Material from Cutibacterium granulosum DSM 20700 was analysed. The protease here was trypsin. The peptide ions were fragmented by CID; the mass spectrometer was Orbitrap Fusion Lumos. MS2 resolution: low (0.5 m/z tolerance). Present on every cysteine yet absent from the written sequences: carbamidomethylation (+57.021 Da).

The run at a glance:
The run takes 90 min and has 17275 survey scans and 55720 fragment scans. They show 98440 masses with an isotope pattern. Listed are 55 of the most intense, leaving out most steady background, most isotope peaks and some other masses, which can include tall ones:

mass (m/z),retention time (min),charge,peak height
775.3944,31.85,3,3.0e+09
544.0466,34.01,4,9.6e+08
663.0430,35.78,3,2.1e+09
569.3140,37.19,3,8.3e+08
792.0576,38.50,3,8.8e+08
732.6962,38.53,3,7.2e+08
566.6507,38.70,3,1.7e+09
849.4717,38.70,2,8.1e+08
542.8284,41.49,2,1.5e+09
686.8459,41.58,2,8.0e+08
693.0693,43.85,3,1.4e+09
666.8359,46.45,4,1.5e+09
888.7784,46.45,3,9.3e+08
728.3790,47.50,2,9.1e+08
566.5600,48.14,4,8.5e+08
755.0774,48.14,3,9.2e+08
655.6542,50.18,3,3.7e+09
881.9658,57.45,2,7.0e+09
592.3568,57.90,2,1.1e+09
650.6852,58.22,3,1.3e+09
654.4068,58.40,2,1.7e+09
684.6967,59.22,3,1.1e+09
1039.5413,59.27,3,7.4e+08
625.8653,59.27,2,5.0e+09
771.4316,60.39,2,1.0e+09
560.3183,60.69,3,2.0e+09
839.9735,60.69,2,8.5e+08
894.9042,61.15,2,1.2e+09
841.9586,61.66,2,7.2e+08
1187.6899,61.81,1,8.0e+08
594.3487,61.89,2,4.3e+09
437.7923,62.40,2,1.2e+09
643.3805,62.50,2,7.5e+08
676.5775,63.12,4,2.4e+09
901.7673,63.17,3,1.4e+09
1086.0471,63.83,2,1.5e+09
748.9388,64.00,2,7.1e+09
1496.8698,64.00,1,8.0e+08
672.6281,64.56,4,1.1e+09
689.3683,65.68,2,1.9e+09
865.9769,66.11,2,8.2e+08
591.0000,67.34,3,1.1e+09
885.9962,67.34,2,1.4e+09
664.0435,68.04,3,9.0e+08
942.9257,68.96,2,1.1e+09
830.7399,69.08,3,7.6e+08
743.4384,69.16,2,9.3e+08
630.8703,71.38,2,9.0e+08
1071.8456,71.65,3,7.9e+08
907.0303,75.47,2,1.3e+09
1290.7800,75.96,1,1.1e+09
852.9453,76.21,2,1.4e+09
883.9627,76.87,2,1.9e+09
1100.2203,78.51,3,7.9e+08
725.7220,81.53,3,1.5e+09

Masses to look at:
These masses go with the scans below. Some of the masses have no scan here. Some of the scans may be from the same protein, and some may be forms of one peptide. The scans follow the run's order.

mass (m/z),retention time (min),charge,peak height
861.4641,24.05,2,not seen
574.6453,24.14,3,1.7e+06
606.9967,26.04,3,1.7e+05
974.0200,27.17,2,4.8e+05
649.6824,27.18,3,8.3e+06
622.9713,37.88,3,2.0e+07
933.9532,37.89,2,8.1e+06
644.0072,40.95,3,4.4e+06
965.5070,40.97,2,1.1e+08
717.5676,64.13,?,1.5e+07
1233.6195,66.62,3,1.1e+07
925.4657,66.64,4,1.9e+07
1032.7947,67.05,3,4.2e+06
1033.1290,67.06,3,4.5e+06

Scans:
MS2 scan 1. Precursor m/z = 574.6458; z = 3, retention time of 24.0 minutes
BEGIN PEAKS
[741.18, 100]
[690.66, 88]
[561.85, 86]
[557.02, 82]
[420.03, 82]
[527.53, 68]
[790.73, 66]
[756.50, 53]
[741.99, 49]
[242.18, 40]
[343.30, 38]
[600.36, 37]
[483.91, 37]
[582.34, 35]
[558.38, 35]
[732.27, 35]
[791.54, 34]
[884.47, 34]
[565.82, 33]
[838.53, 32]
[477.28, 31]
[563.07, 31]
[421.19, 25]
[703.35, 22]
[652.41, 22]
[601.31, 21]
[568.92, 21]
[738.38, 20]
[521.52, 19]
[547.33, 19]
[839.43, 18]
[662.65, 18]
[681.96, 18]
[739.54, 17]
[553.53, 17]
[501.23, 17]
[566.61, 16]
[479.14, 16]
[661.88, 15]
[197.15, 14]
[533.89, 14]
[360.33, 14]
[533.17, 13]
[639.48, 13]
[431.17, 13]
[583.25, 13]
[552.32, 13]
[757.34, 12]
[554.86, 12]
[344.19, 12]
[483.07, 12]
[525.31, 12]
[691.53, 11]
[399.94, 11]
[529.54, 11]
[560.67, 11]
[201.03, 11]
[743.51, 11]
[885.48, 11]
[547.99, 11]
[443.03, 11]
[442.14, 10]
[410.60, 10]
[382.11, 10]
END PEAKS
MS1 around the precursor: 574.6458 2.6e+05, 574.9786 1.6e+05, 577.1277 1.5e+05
Fragment ions: 477.28 is y5; 838.53 is y8; 483.91 is y9++; 561.85 is y11++; 661.88 is y13++; 690.66 is y14++; 790.73 is y16++; 527.53 is y16+++; 242.18 is b3; 343.30 is b4; 501.23 is b6; 600.36 is b7; 756.50 is b9; 884.47 is b10; 443.03 is b10++; 420.03 is y4 or y8++; 741.18 is y15++ or y7; 568.92 is parent-H2O+++; 757.34 is b9 isotope; 839.43 is y8 isotope; 885.48 is b10 isotope
Interpretation: AAVTGTVGVKPTYGGTSR (prob. 0.99)
Protein: Glutamyl-tRNA(Gln) amidotransferase subunit A (gatA, A0A9X5LTY4)

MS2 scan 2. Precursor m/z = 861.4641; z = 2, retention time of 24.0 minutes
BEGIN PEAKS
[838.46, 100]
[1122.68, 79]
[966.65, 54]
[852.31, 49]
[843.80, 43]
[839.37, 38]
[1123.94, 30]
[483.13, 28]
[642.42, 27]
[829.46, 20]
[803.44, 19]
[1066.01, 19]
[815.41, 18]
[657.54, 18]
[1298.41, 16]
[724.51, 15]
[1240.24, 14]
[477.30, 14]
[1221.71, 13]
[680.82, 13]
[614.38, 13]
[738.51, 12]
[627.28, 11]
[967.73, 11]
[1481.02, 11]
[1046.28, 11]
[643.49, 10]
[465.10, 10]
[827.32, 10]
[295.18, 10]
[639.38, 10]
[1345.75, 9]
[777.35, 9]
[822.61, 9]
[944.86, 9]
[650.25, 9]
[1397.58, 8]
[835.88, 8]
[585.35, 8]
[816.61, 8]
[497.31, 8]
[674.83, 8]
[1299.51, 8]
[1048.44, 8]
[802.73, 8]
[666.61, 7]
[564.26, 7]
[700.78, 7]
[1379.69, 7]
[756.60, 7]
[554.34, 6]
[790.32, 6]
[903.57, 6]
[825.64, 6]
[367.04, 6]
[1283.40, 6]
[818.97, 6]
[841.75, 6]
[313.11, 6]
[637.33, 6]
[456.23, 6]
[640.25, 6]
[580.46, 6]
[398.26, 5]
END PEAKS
Same neutral mass as scan 1, at another charge and at about the same time. The peaks in common include scan 1's b9, y5 and y8.
Fragment ions: 477.30 is y5; 838.46 is y8; 966.65 is y9; 1122.68 is y11; 1221.71 is y12; 1379.69 is y14; 1481.02 is y15; 657.54 is b8; 756.60 is b9; 724.51 is y7-NH3; 639.38 is b8-H2O; 738.51 is b9-H2O; 852.31 is parent-H2O++; 839.37 is y8 isotope; 967.73 is y9 isotope
Interpretation: AAVTGTVGVKPTYGGTSR (prob. 0.99)
Protein: Glutamyl-tRNA(Gln) amidotransferase subunit A (gatA, A0A9X5LTY4)

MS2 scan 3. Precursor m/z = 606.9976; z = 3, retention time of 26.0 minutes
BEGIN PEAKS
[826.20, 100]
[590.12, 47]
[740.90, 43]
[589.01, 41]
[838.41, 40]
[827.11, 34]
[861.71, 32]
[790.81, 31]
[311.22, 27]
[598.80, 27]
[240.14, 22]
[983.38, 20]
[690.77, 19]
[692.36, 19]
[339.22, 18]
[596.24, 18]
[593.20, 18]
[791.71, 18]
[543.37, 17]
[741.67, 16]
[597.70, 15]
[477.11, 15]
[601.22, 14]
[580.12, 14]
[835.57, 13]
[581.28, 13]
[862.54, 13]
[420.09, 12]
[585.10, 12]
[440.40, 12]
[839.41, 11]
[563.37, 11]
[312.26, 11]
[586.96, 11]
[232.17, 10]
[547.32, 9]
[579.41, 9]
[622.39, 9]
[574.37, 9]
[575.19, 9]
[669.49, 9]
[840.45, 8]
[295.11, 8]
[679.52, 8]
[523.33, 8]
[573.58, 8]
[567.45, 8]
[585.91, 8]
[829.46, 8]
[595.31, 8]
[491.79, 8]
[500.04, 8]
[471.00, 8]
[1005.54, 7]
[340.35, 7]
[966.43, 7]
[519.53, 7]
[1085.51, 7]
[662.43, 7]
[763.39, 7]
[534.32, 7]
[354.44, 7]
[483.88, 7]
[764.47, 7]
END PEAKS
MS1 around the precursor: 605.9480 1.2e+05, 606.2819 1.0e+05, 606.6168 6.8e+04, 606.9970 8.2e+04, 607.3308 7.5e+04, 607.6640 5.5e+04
Against scan 1, the neutral mass is about 97.06 Da heavier. Recurring here: scan 1's y5, y8, y9++, y14++ and y16++. Shifted by that mass: that scan's b3 to 339.22 (b4 here), b4 to 440.40 (b5 here).
Fragment ions: 420.09 is y4; 477.11 is y5; 838.41 is y8; 966.43 is y9; 483.88 is y9++; 690.77 is y14++; 740.90 is y15++; 790.81 is y16++; 826.20 is y17++; 861.71 is y18++; 240.14 is b3; 339.22 is b4; 440.40 is b5; 590.12 is b13++; 622.39 is y6-H2O; 311.22 is a4; 601.22 is parent-H2O+++; 839.41 is y8 isotope
Interpretation: PAAVTGTVGVKPTYGGTSR (prob. 0.99)
Protein: Glutamyl-tRNA(Gln) amidotransferase subunit A (gatA, A0A9X5LTY4)

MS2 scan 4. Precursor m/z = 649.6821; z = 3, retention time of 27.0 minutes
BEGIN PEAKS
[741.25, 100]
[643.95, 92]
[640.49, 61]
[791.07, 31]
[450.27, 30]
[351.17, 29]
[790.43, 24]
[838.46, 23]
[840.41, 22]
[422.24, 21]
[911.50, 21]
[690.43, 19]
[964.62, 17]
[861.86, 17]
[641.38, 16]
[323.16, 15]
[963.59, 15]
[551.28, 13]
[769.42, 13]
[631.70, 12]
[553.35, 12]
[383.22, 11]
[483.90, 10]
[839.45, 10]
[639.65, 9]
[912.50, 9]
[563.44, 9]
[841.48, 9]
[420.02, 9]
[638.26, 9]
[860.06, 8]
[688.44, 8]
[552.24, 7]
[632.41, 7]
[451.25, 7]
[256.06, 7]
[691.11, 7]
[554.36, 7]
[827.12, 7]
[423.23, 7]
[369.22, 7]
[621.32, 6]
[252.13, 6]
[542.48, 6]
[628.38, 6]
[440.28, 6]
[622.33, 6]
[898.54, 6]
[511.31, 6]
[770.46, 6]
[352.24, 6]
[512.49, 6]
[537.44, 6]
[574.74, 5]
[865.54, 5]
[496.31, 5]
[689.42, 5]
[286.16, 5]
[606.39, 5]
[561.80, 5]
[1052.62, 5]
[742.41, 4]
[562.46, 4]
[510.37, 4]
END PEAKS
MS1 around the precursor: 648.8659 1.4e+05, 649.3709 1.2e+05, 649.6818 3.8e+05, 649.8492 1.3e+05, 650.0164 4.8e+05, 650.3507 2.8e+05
Against scan 3, the neutral mass is about 128.05 Da heavier. Shared peaks include that scan's y8, y9++, y14++, y16++ and y18++.
Fragment ions: 640.49 is y6; 838.46 is y8; 483.90 is y9++; 561.80 is y11++; 690.43 is y14++; 790.43 is y16++; 861.86 is y18++; 351.17 is b4-NH3; 450.27 is b5-NH3; 963.59 is b11-H2O; 420.02 is y8++ or y4; 551.28 is b6-NH3 or y17+++; 741.25 is y7 or y15++; 643.95 is parent-H2O+++; 352.24 is b4-NH3 isotope; 451.25 is b5-NH3 isotope; 641.38 is y6 isotope; 839.45 is y8 isotope
Interpretation: QPAAVTGTVGVKPTYGGTSR (prob. 0.90)
Protein: Glutamyl-tRNA(Gln) amidotransferase subunit A (gatA, A0A9X5LTY4)

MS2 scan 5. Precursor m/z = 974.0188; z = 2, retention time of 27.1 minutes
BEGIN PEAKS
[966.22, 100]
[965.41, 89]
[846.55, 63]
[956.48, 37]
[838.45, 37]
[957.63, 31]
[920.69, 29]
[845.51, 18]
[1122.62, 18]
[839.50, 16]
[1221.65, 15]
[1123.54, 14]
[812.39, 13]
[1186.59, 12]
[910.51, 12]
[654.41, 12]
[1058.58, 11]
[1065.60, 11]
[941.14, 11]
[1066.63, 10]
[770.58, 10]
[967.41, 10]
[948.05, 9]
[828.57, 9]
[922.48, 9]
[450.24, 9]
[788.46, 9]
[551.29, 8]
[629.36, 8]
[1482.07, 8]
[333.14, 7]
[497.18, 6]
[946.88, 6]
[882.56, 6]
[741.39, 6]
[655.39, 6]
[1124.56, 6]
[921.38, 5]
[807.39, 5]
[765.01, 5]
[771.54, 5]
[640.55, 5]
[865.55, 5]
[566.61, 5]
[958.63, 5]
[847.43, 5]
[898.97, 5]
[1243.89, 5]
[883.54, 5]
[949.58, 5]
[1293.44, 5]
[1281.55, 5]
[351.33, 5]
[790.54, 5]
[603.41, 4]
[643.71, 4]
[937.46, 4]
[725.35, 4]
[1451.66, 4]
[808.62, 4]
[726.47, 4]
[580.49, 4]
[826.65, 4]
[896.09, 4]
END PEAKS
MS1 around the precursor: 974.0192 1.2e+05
Against scan 3, this peptide measures about 128.05 Da heavier. Recurring here: that scan's y8 and y16++. Shifted by that mass, divided by the ion's charge: scan 3's b13++ to 654.41 (b14++ here).
Fragment ions: 741.39 is y7; 838.45 is y8; 1065.60 is y10; 1122.62 is y11; 1221.65 is y12; 790.54 is y16++; 882.56 is b10; 654.41 is b14++; 949.58 is y9-NH3; 351.33 is b4-NH3; 450.24 is b5-NH3; 551.29 is b6-NH3; 807.39 is b9-H2O; 865.55 is b10-NH3; 965.41 is parent-H2O++; 839.50 is y8 isotope; 1123.54 is y11 isotope
Interpretation: QPAAVTGTVGVKPTYGGTSR (prob. 0.90)
Protein: Glutamyl-tRNA(Gln) amidotransferase subunit A (gatA, A0A9X5LTY4)

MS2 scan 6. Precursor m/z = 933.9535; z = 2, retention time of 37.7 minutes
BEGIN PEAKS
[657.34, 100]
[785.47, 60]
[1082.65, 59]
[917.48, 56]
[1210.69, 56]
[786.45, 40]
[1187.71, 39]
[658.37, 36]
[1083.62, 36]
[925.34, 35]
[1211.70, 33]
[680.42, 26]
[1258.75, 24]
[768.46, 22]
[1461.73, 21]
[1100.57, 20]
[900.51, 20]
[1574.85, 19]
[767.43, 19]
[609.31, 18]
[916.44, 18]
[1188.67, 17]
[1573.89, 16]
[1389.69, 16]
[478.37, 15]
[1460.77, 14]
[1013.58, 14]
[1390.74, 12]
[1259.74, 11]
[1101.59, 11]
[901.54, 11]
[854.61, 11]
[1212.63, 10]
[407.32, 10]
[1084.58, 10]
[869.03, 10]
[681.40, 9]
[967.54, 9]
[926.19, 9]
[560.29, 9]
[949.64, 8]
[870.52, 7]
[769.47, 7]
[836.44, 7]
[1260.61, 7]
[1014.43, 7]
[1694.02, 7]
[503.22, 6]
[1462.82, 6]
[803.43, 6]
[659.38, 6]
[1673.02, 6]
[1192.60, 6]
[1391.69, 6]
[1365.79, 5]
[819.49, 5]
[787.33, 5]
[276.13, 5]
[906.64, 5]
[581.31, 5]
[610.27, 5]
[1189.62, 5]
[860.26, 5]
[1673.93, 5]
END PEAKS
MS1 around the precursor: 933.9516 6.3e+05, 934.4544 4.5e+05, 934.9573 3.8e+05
Fragment ions: 503.22 is y4; 560.29 is y5; 657.34 is y6; 785.47 is y7; 900.51 is y8; 1013.58 is y9; 1100.57 is y10; 1187.71 is y11; 1258.75 is y12; 1389.69 is y13; 1460.77 is y14; 1573.89 is y15; 1673.02 is y16; 407.32 is b4; 478.37 is b5; 609.31 is b6; 680.42 is b7; 767.43 is b8; 854.61 is b9; 967.54 is b10; 1082.65 is b11; 1210.69 is b12; 1461.73 is b15; 768.46 is y7-NH3; 276.13 is b3-H2O; 836.44 is b9-H2O; 949.64 is b10-H2O; 1192.60 is b12-H2O; 581.31 is a6; 925.34 is parent-H2O++; 610.27 is b6 isotope; 658.37 is y6 isotope; 681.40 is b7 isotope; 769.47 is y7-NH3 isotope; 901.54 is y8 isotope; 1014.43 is y9 isotope; 1083.62 is b11 isotope; 1101.59 is y10 isotope; 1188.67 is y11 isotope; 1211.70 is b12 isotope; 1259.74 is y12 isotope; 1390.74 is y13 isotope; 1462.82 is b15 isotope; 1574.85 is y15 isotope; 1673.93 is y16 isotope
Interpretation: HGVIAMASSLDQPGPCAR (prob. 0.99)
Protein: Glutamyl-tRNA(Gln) amidotransferase subunit A (gatA, A0A9X5LTY4)

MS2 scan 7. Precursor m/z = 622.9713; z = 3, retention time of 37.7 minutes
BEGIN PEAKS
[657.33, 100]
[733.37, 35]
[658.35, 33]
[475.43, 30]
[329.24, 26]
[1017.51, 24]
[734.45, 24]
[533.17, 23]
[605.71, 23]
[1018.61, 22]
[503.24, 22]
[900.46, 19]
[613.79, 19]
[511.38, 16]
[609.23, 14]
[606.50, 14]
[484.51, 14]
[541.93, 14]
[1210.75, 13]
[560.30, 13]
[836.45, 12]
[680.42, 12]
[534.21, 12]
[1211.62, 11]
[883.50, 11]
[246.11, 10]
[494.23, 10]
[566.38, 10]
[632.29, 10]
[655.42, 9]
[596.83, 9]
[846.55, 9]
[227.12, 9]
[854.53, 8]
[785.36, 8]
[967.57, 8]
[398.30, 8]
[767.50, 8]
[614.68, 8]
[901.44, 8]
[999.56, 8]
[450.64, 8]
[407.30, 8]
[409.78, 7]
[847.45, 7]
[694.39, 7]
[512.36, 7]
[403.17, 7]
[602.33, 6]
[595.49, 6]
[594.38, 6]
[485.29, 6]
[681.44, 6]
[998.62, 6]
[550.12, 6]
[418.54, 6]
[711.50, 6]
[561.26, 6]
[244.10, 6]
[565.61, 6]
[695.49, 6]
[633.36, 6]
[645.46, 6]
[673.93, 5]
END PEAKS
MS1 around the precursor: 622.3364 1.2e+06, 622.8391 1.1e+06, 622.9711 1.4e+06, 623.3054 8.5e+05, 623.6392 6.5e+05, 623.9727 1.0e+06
The same neutral mass as scan 6, at another charge and at about the same time. The peaks in common include scan 6's b9, b10, b12, y4, y5, y6, y7 and y8.
Fragment ions: 246.11 is y2; 503.24 is y4; 560.30 is y5; 657.33 is y6; 329.24 is y6++; 785.36 is y7; 900.46 is y8; 450.64 is y8++; 594.38 is y11++; 407.30 is b4; 609.23 is b6; 680.42 is b7; 767.50 is b8; 854.53 is b9; 967.57 is b10; 484.51 is b10++; 1210.75 is b12; 605.71 is b12++; 883.50 is y8-NH3; 836.45 is b9-H2O; 475.43 is b10-H2O++; 596.83 is b12-H2O++; 645.46 is b13-H2O++; 673.93 is b14-H2O++; 541.93 is b11++ or y10-H2O++; 561.26 is y5 isotope; 658.35 is y6 isotope; 681.44 is b7 isotope; 901.44 is y8 isotope; 1211.62 is b12 isotope
Interpretation: HGVIAMASSLDQPGPCAR (prob. 0.99)
Protein: Glutamyl-tRNA(Gln) amidotransferase subunit A (gatA, A0A9X5LTY4)

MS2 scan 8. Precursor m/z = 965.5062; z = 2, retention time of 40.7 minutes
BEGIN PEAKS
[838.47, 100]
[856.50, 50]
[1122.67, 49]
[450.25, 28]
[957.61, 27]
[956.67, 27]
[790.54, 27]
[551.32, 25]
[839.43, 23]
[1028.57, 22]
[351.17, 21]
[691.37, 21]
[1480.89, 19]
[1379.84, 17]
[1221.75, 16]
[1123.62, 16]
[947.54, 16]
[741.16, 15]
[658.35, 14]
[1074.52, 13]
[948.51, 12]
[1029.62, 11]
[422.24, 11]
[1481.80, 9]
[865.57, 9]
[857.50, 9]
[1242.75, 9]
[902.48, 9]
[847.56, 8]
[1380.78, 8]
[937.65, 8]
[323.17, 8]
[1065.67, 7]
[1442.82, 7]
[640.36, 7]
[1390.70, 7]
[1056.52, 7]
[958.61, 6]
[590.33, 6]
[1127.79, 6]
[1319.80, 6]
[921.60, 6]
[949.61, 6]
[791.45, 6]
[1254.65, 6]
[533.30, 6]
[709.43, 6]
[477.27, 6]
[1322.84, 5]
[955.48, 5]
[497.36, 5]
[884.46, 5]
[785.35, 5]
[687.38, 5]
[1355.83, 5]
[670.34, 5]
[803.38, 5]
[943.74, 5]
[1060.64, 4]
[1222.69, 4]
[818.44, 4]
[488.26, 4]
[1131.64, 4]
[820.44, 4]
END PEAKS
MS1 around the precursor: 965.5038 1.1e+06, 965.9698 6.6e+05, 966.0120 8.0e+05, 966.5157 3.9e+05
Compared with scan 5, the neutral mass is about 17.03 Da lighter. Shared peaks include scan 5's y8, y10, y11 and y12. Moved by the same mass: scan 5's b10 to 865.57.
Fragment ions: 477.27 is y5; 640.36 is y6; 838.47 is y8; 1065.67 is y10; 1122.67 is y11; 1221.75 is y12; 1322.84 is y13; 1379.84 is y14; 1480.89 is y15; 741.16 is y15++; 351.17 is b4; 450.25 is b5; 551.32 is b6; 709.43 is b8; 865.57 is b10; 820.44 is y8-H2O; 533.30 is b6-H2O; 590.33 is b7-H2O; 691.37 is b8-H2O; 847.56 is b10-H2O; 947.54 is b11-NH3; 323.17 is a4; 422.24 is a5; 790.54 is b9-H2O or y16++; 956.67 is parent-H2O++; 839.43 is y8 isotope; 1123.62 is y11 isotope; 1222.69 is y12 isotope; 1380.78 is y14 isotope; 1481.80 is y15 isotope
Interpretation: [Gln->pyro-Glu]-QPAAVTGTVGVKPTYGGTSR (prob. 0.99)
Protein: Glutamyl-tRNA(Gln) amidotransferase subunit A (gatA, A0A9X5LTY4)

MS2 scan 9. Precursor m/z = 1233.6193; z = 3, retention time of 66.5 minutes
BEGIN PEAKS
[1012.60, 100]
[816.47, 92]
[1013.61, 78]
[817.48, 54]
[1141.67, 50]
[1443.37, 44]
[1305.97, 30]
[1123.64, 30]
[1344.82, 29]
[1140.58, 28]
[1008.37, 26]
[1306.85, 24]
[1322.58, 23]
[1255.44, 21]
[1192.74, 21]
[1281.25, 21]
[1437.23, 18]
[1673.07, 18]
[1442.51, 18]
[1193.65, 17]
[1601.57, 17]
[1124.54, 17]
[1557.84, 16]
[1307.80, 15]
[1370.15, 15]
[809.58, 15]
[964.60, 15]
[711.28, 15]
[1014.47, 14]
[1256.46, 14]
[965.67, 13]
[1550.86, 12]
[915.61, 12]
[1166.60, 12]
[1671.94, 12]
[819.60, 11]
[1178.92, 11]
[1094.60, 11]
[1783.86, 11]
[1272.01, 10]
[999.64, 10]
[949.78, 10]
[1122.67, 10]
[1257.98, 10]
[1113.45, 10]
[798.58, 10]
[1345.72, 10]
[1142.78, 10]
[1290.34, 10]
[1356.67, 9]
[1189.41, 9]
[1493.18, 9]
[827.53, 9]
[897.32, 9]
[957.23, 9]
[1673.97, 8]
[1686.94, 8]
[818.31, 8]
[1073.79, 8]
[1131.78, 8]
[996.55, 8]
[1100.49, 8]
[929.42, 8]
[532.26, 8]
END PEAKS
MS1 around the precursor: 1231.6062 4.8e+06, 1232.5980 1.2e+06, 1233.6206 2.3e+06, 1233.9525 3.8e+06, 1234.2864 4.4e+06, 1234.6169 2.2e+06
Fragment ions: 816.47 is y8; 915.61 is y9; 1012.60 is y10; 1255.44 is y12; 1493.18 is y28++; 827.53 is b8; 964.60 is b9; 1192.74 is b11; 1305.97 is b12; 1671.94 is b16; 1008.37 is b19++; 1442.51 is b27++; 1122.67 is b21++ or y11-H2O; 1140.58 is y11 or y21++; 817.48 is y8 isotope; 1013.61 is y10 isotope; 1193.65 is b11 isotope; 1256.46 is y12 isotope; 1306.85 is b12 isotope
Interpretation: TVLDTALLHEVIGGHDPMDQTSIDQPVPATTEAAR (prob. 0.90)
Protein: Glutamyl-tRNA(Gln) amidotransferase subunit A (gatA, A0A9X5LTY4)

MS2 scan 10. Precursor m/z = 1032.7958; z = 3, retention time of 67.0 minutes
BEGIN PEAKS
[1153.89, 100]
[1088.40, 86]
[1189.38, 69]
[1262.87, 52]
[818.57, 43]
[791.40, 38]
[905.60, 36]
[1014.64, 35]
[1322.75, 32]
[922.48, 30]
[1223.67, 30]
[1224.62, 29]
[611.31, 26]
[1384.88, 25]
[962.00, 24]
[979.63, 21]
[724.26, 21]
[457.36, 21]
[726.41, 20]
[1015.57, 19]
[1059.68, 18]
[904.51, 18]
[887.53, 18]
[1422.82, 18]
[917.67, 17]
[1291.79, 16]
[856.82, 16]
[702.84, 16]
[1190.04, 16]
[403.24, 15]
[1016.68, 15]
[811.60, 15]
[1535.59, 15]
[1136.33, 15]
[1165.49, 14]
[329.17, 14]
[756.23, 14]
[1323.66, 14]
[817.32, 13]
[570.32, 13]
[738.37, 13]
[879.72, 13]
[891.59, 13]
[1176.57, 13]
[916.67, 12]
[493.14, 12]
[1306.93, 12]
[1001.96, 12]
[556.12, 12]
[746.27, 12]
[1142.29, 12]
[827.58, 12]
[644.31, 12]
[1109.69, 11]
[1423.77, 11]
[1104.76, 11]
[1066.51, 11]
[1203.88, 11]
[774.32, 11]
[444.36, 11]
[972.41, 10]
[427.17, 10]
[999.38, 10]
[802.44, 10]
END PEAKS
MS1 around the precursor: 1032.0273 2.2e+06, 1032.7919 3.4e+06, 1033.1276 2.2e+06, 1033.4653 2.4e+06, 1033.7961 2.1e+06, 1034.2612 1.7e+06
Fragment ions: 403.24 is y3; 1059.68 is y19++; 1088.40 is y20++; 1189.38 is y22++; 1262.87 is y23++; 1384.88 is y25++; 329.17 is b3; 444.36 is b4; 791.40 is b7; 979.63 is b9; 1066.51 is b10; 904.51 is b8-H2O; 905.60 is b8-NH3; 1153.89 is y21++ or y9
Interpretation: TNLDEFAMGSSTETSAFGPTHNPWDLDR (prob. 0.90)
Protein: Glutamyl-tRNA(Gln) amidotransferase subunit A (gatA, A0A9X5LTY4)

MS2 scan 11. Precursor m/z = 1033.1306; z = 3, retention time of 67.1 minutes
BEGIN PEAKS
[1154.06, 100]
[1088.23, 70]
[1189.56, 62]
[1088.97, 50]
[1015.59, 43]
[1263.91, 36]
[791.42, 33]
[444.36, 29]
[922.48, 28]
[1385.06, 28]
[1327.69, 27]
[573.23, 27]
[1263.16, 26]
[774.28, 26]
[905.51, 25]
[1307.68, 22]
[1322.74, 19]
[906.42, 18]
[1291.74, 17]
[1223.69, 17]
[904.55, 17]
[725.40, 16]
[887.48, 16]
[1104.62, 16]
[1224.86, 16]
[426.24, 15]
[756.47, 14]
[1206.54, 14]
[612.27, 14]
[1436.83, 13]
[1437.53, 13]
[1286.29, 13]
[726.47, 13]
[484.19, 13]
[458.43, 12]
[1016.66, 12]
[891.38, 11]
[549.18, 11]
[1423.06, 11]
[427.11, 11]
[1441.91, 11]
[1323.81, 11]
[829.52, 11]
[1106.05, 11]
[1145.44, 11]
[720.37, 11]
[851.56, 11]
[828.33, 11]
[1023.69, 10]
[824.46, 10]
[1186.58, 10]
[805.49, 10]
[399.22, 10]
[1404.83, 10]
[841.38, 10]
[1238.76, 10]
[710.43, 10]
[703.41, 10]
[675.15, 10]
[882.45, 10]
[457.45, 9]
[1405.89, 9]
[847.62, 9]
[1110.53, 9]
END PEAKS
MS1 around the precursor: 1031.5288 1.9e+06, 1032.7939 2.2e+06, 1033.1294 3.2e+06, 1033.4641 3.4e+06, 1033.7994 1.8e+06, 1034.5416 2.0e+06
Compared with scan 10, this peptide measures about 1.00 Da heavier. Shared peaks include that scan's b4, b7, y20++, y22++, y23++ and y25++.
Fragment ions: 1088.23 is y20++; 1154.06 is y21++; 1189.56 is y22++; 1263.16 is y23++; 1327.69 is y24++; 1385.06 is y25++; 1441.91 is y26++; 444.36 is b4; 573.23 is b5; 720.37 is b6; 791.42 is b7; 1404.83 is b26++; 426.24 is b4-H2O; 703.41 is b6-NH3; 905.51 is b8-NH3; 922.48 is b8 or y16++; 906.42 is b8-NH3 isotope
Interpretation: TNLDEFAMGSSTETSAFGPTHN[Deamidated]PWDLDR (prob. 0.75) / TNLDEFAMGSSTETSAFGPTHNPWDLDR isolated at M+1 (prob. 0.10)
Either deamidation, or the instrument picked a heavier isotope.
Protein: Glutamyl-tRNA(Gln) amidotransferase subunit A (gatA, A0A9X5LTY4)

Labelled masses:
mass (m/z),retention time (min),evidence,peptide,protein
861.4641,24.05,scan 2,AAVTGTVGVKPTYGGTSR,gatA
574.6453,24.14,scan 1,AAVTGTVGVKPTYGGTSR,gatA
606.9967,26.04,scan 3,PAAVTGTVGVKPTYGGTSR,gatA
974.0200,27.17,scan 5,QPAAVTGTVGVKPTYGGTSR,gatA
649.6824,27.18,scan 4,QPAAVTGTVGVKPTYGGTSR,gatA
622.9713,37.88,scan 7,HGVIAMASSLDQPGPCAR,gatA
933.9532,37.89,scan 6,HGVIAMASSLDQPGPCAR,gatA
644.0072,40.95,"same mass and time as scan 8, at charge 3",[Gln->pyro-Glu]-QPAAVTGTVGVKPTYGGTSR,gatA
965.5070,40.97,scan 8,[Gln->pyro-Glu]-QPAAVTGTVGVKPTYGGTSR,gatA
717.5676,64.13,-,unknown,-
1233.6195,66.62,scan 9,TVLDTALLHEVIGGHDPMDQTSIDQPVPATTEAAR,gatA
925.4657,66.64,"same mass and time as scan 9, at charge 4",TVLDTALLHEVIGGHDPMDQTSIDQPVPATTEAAR,gatA
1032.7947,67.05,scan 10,TNLDEFAMGSSTETSAFGPTHNPWDLDR,gatA
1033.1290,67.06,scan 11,TNLDEFAMGSSTETSAFGPTHN[Deamidated]PWDLDR (uncertain),gatA

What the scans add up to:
- Scans 1, 2, 3, 4, 5, 6, 7, 8, 9, 10 and 11: 6 peptides of Glutamyl-tRNA(Gln) amidotransferase subunit A (gatA, A0A9X5LTY4). These scans cover residues 123-150 and 182-254 of its 501 residues.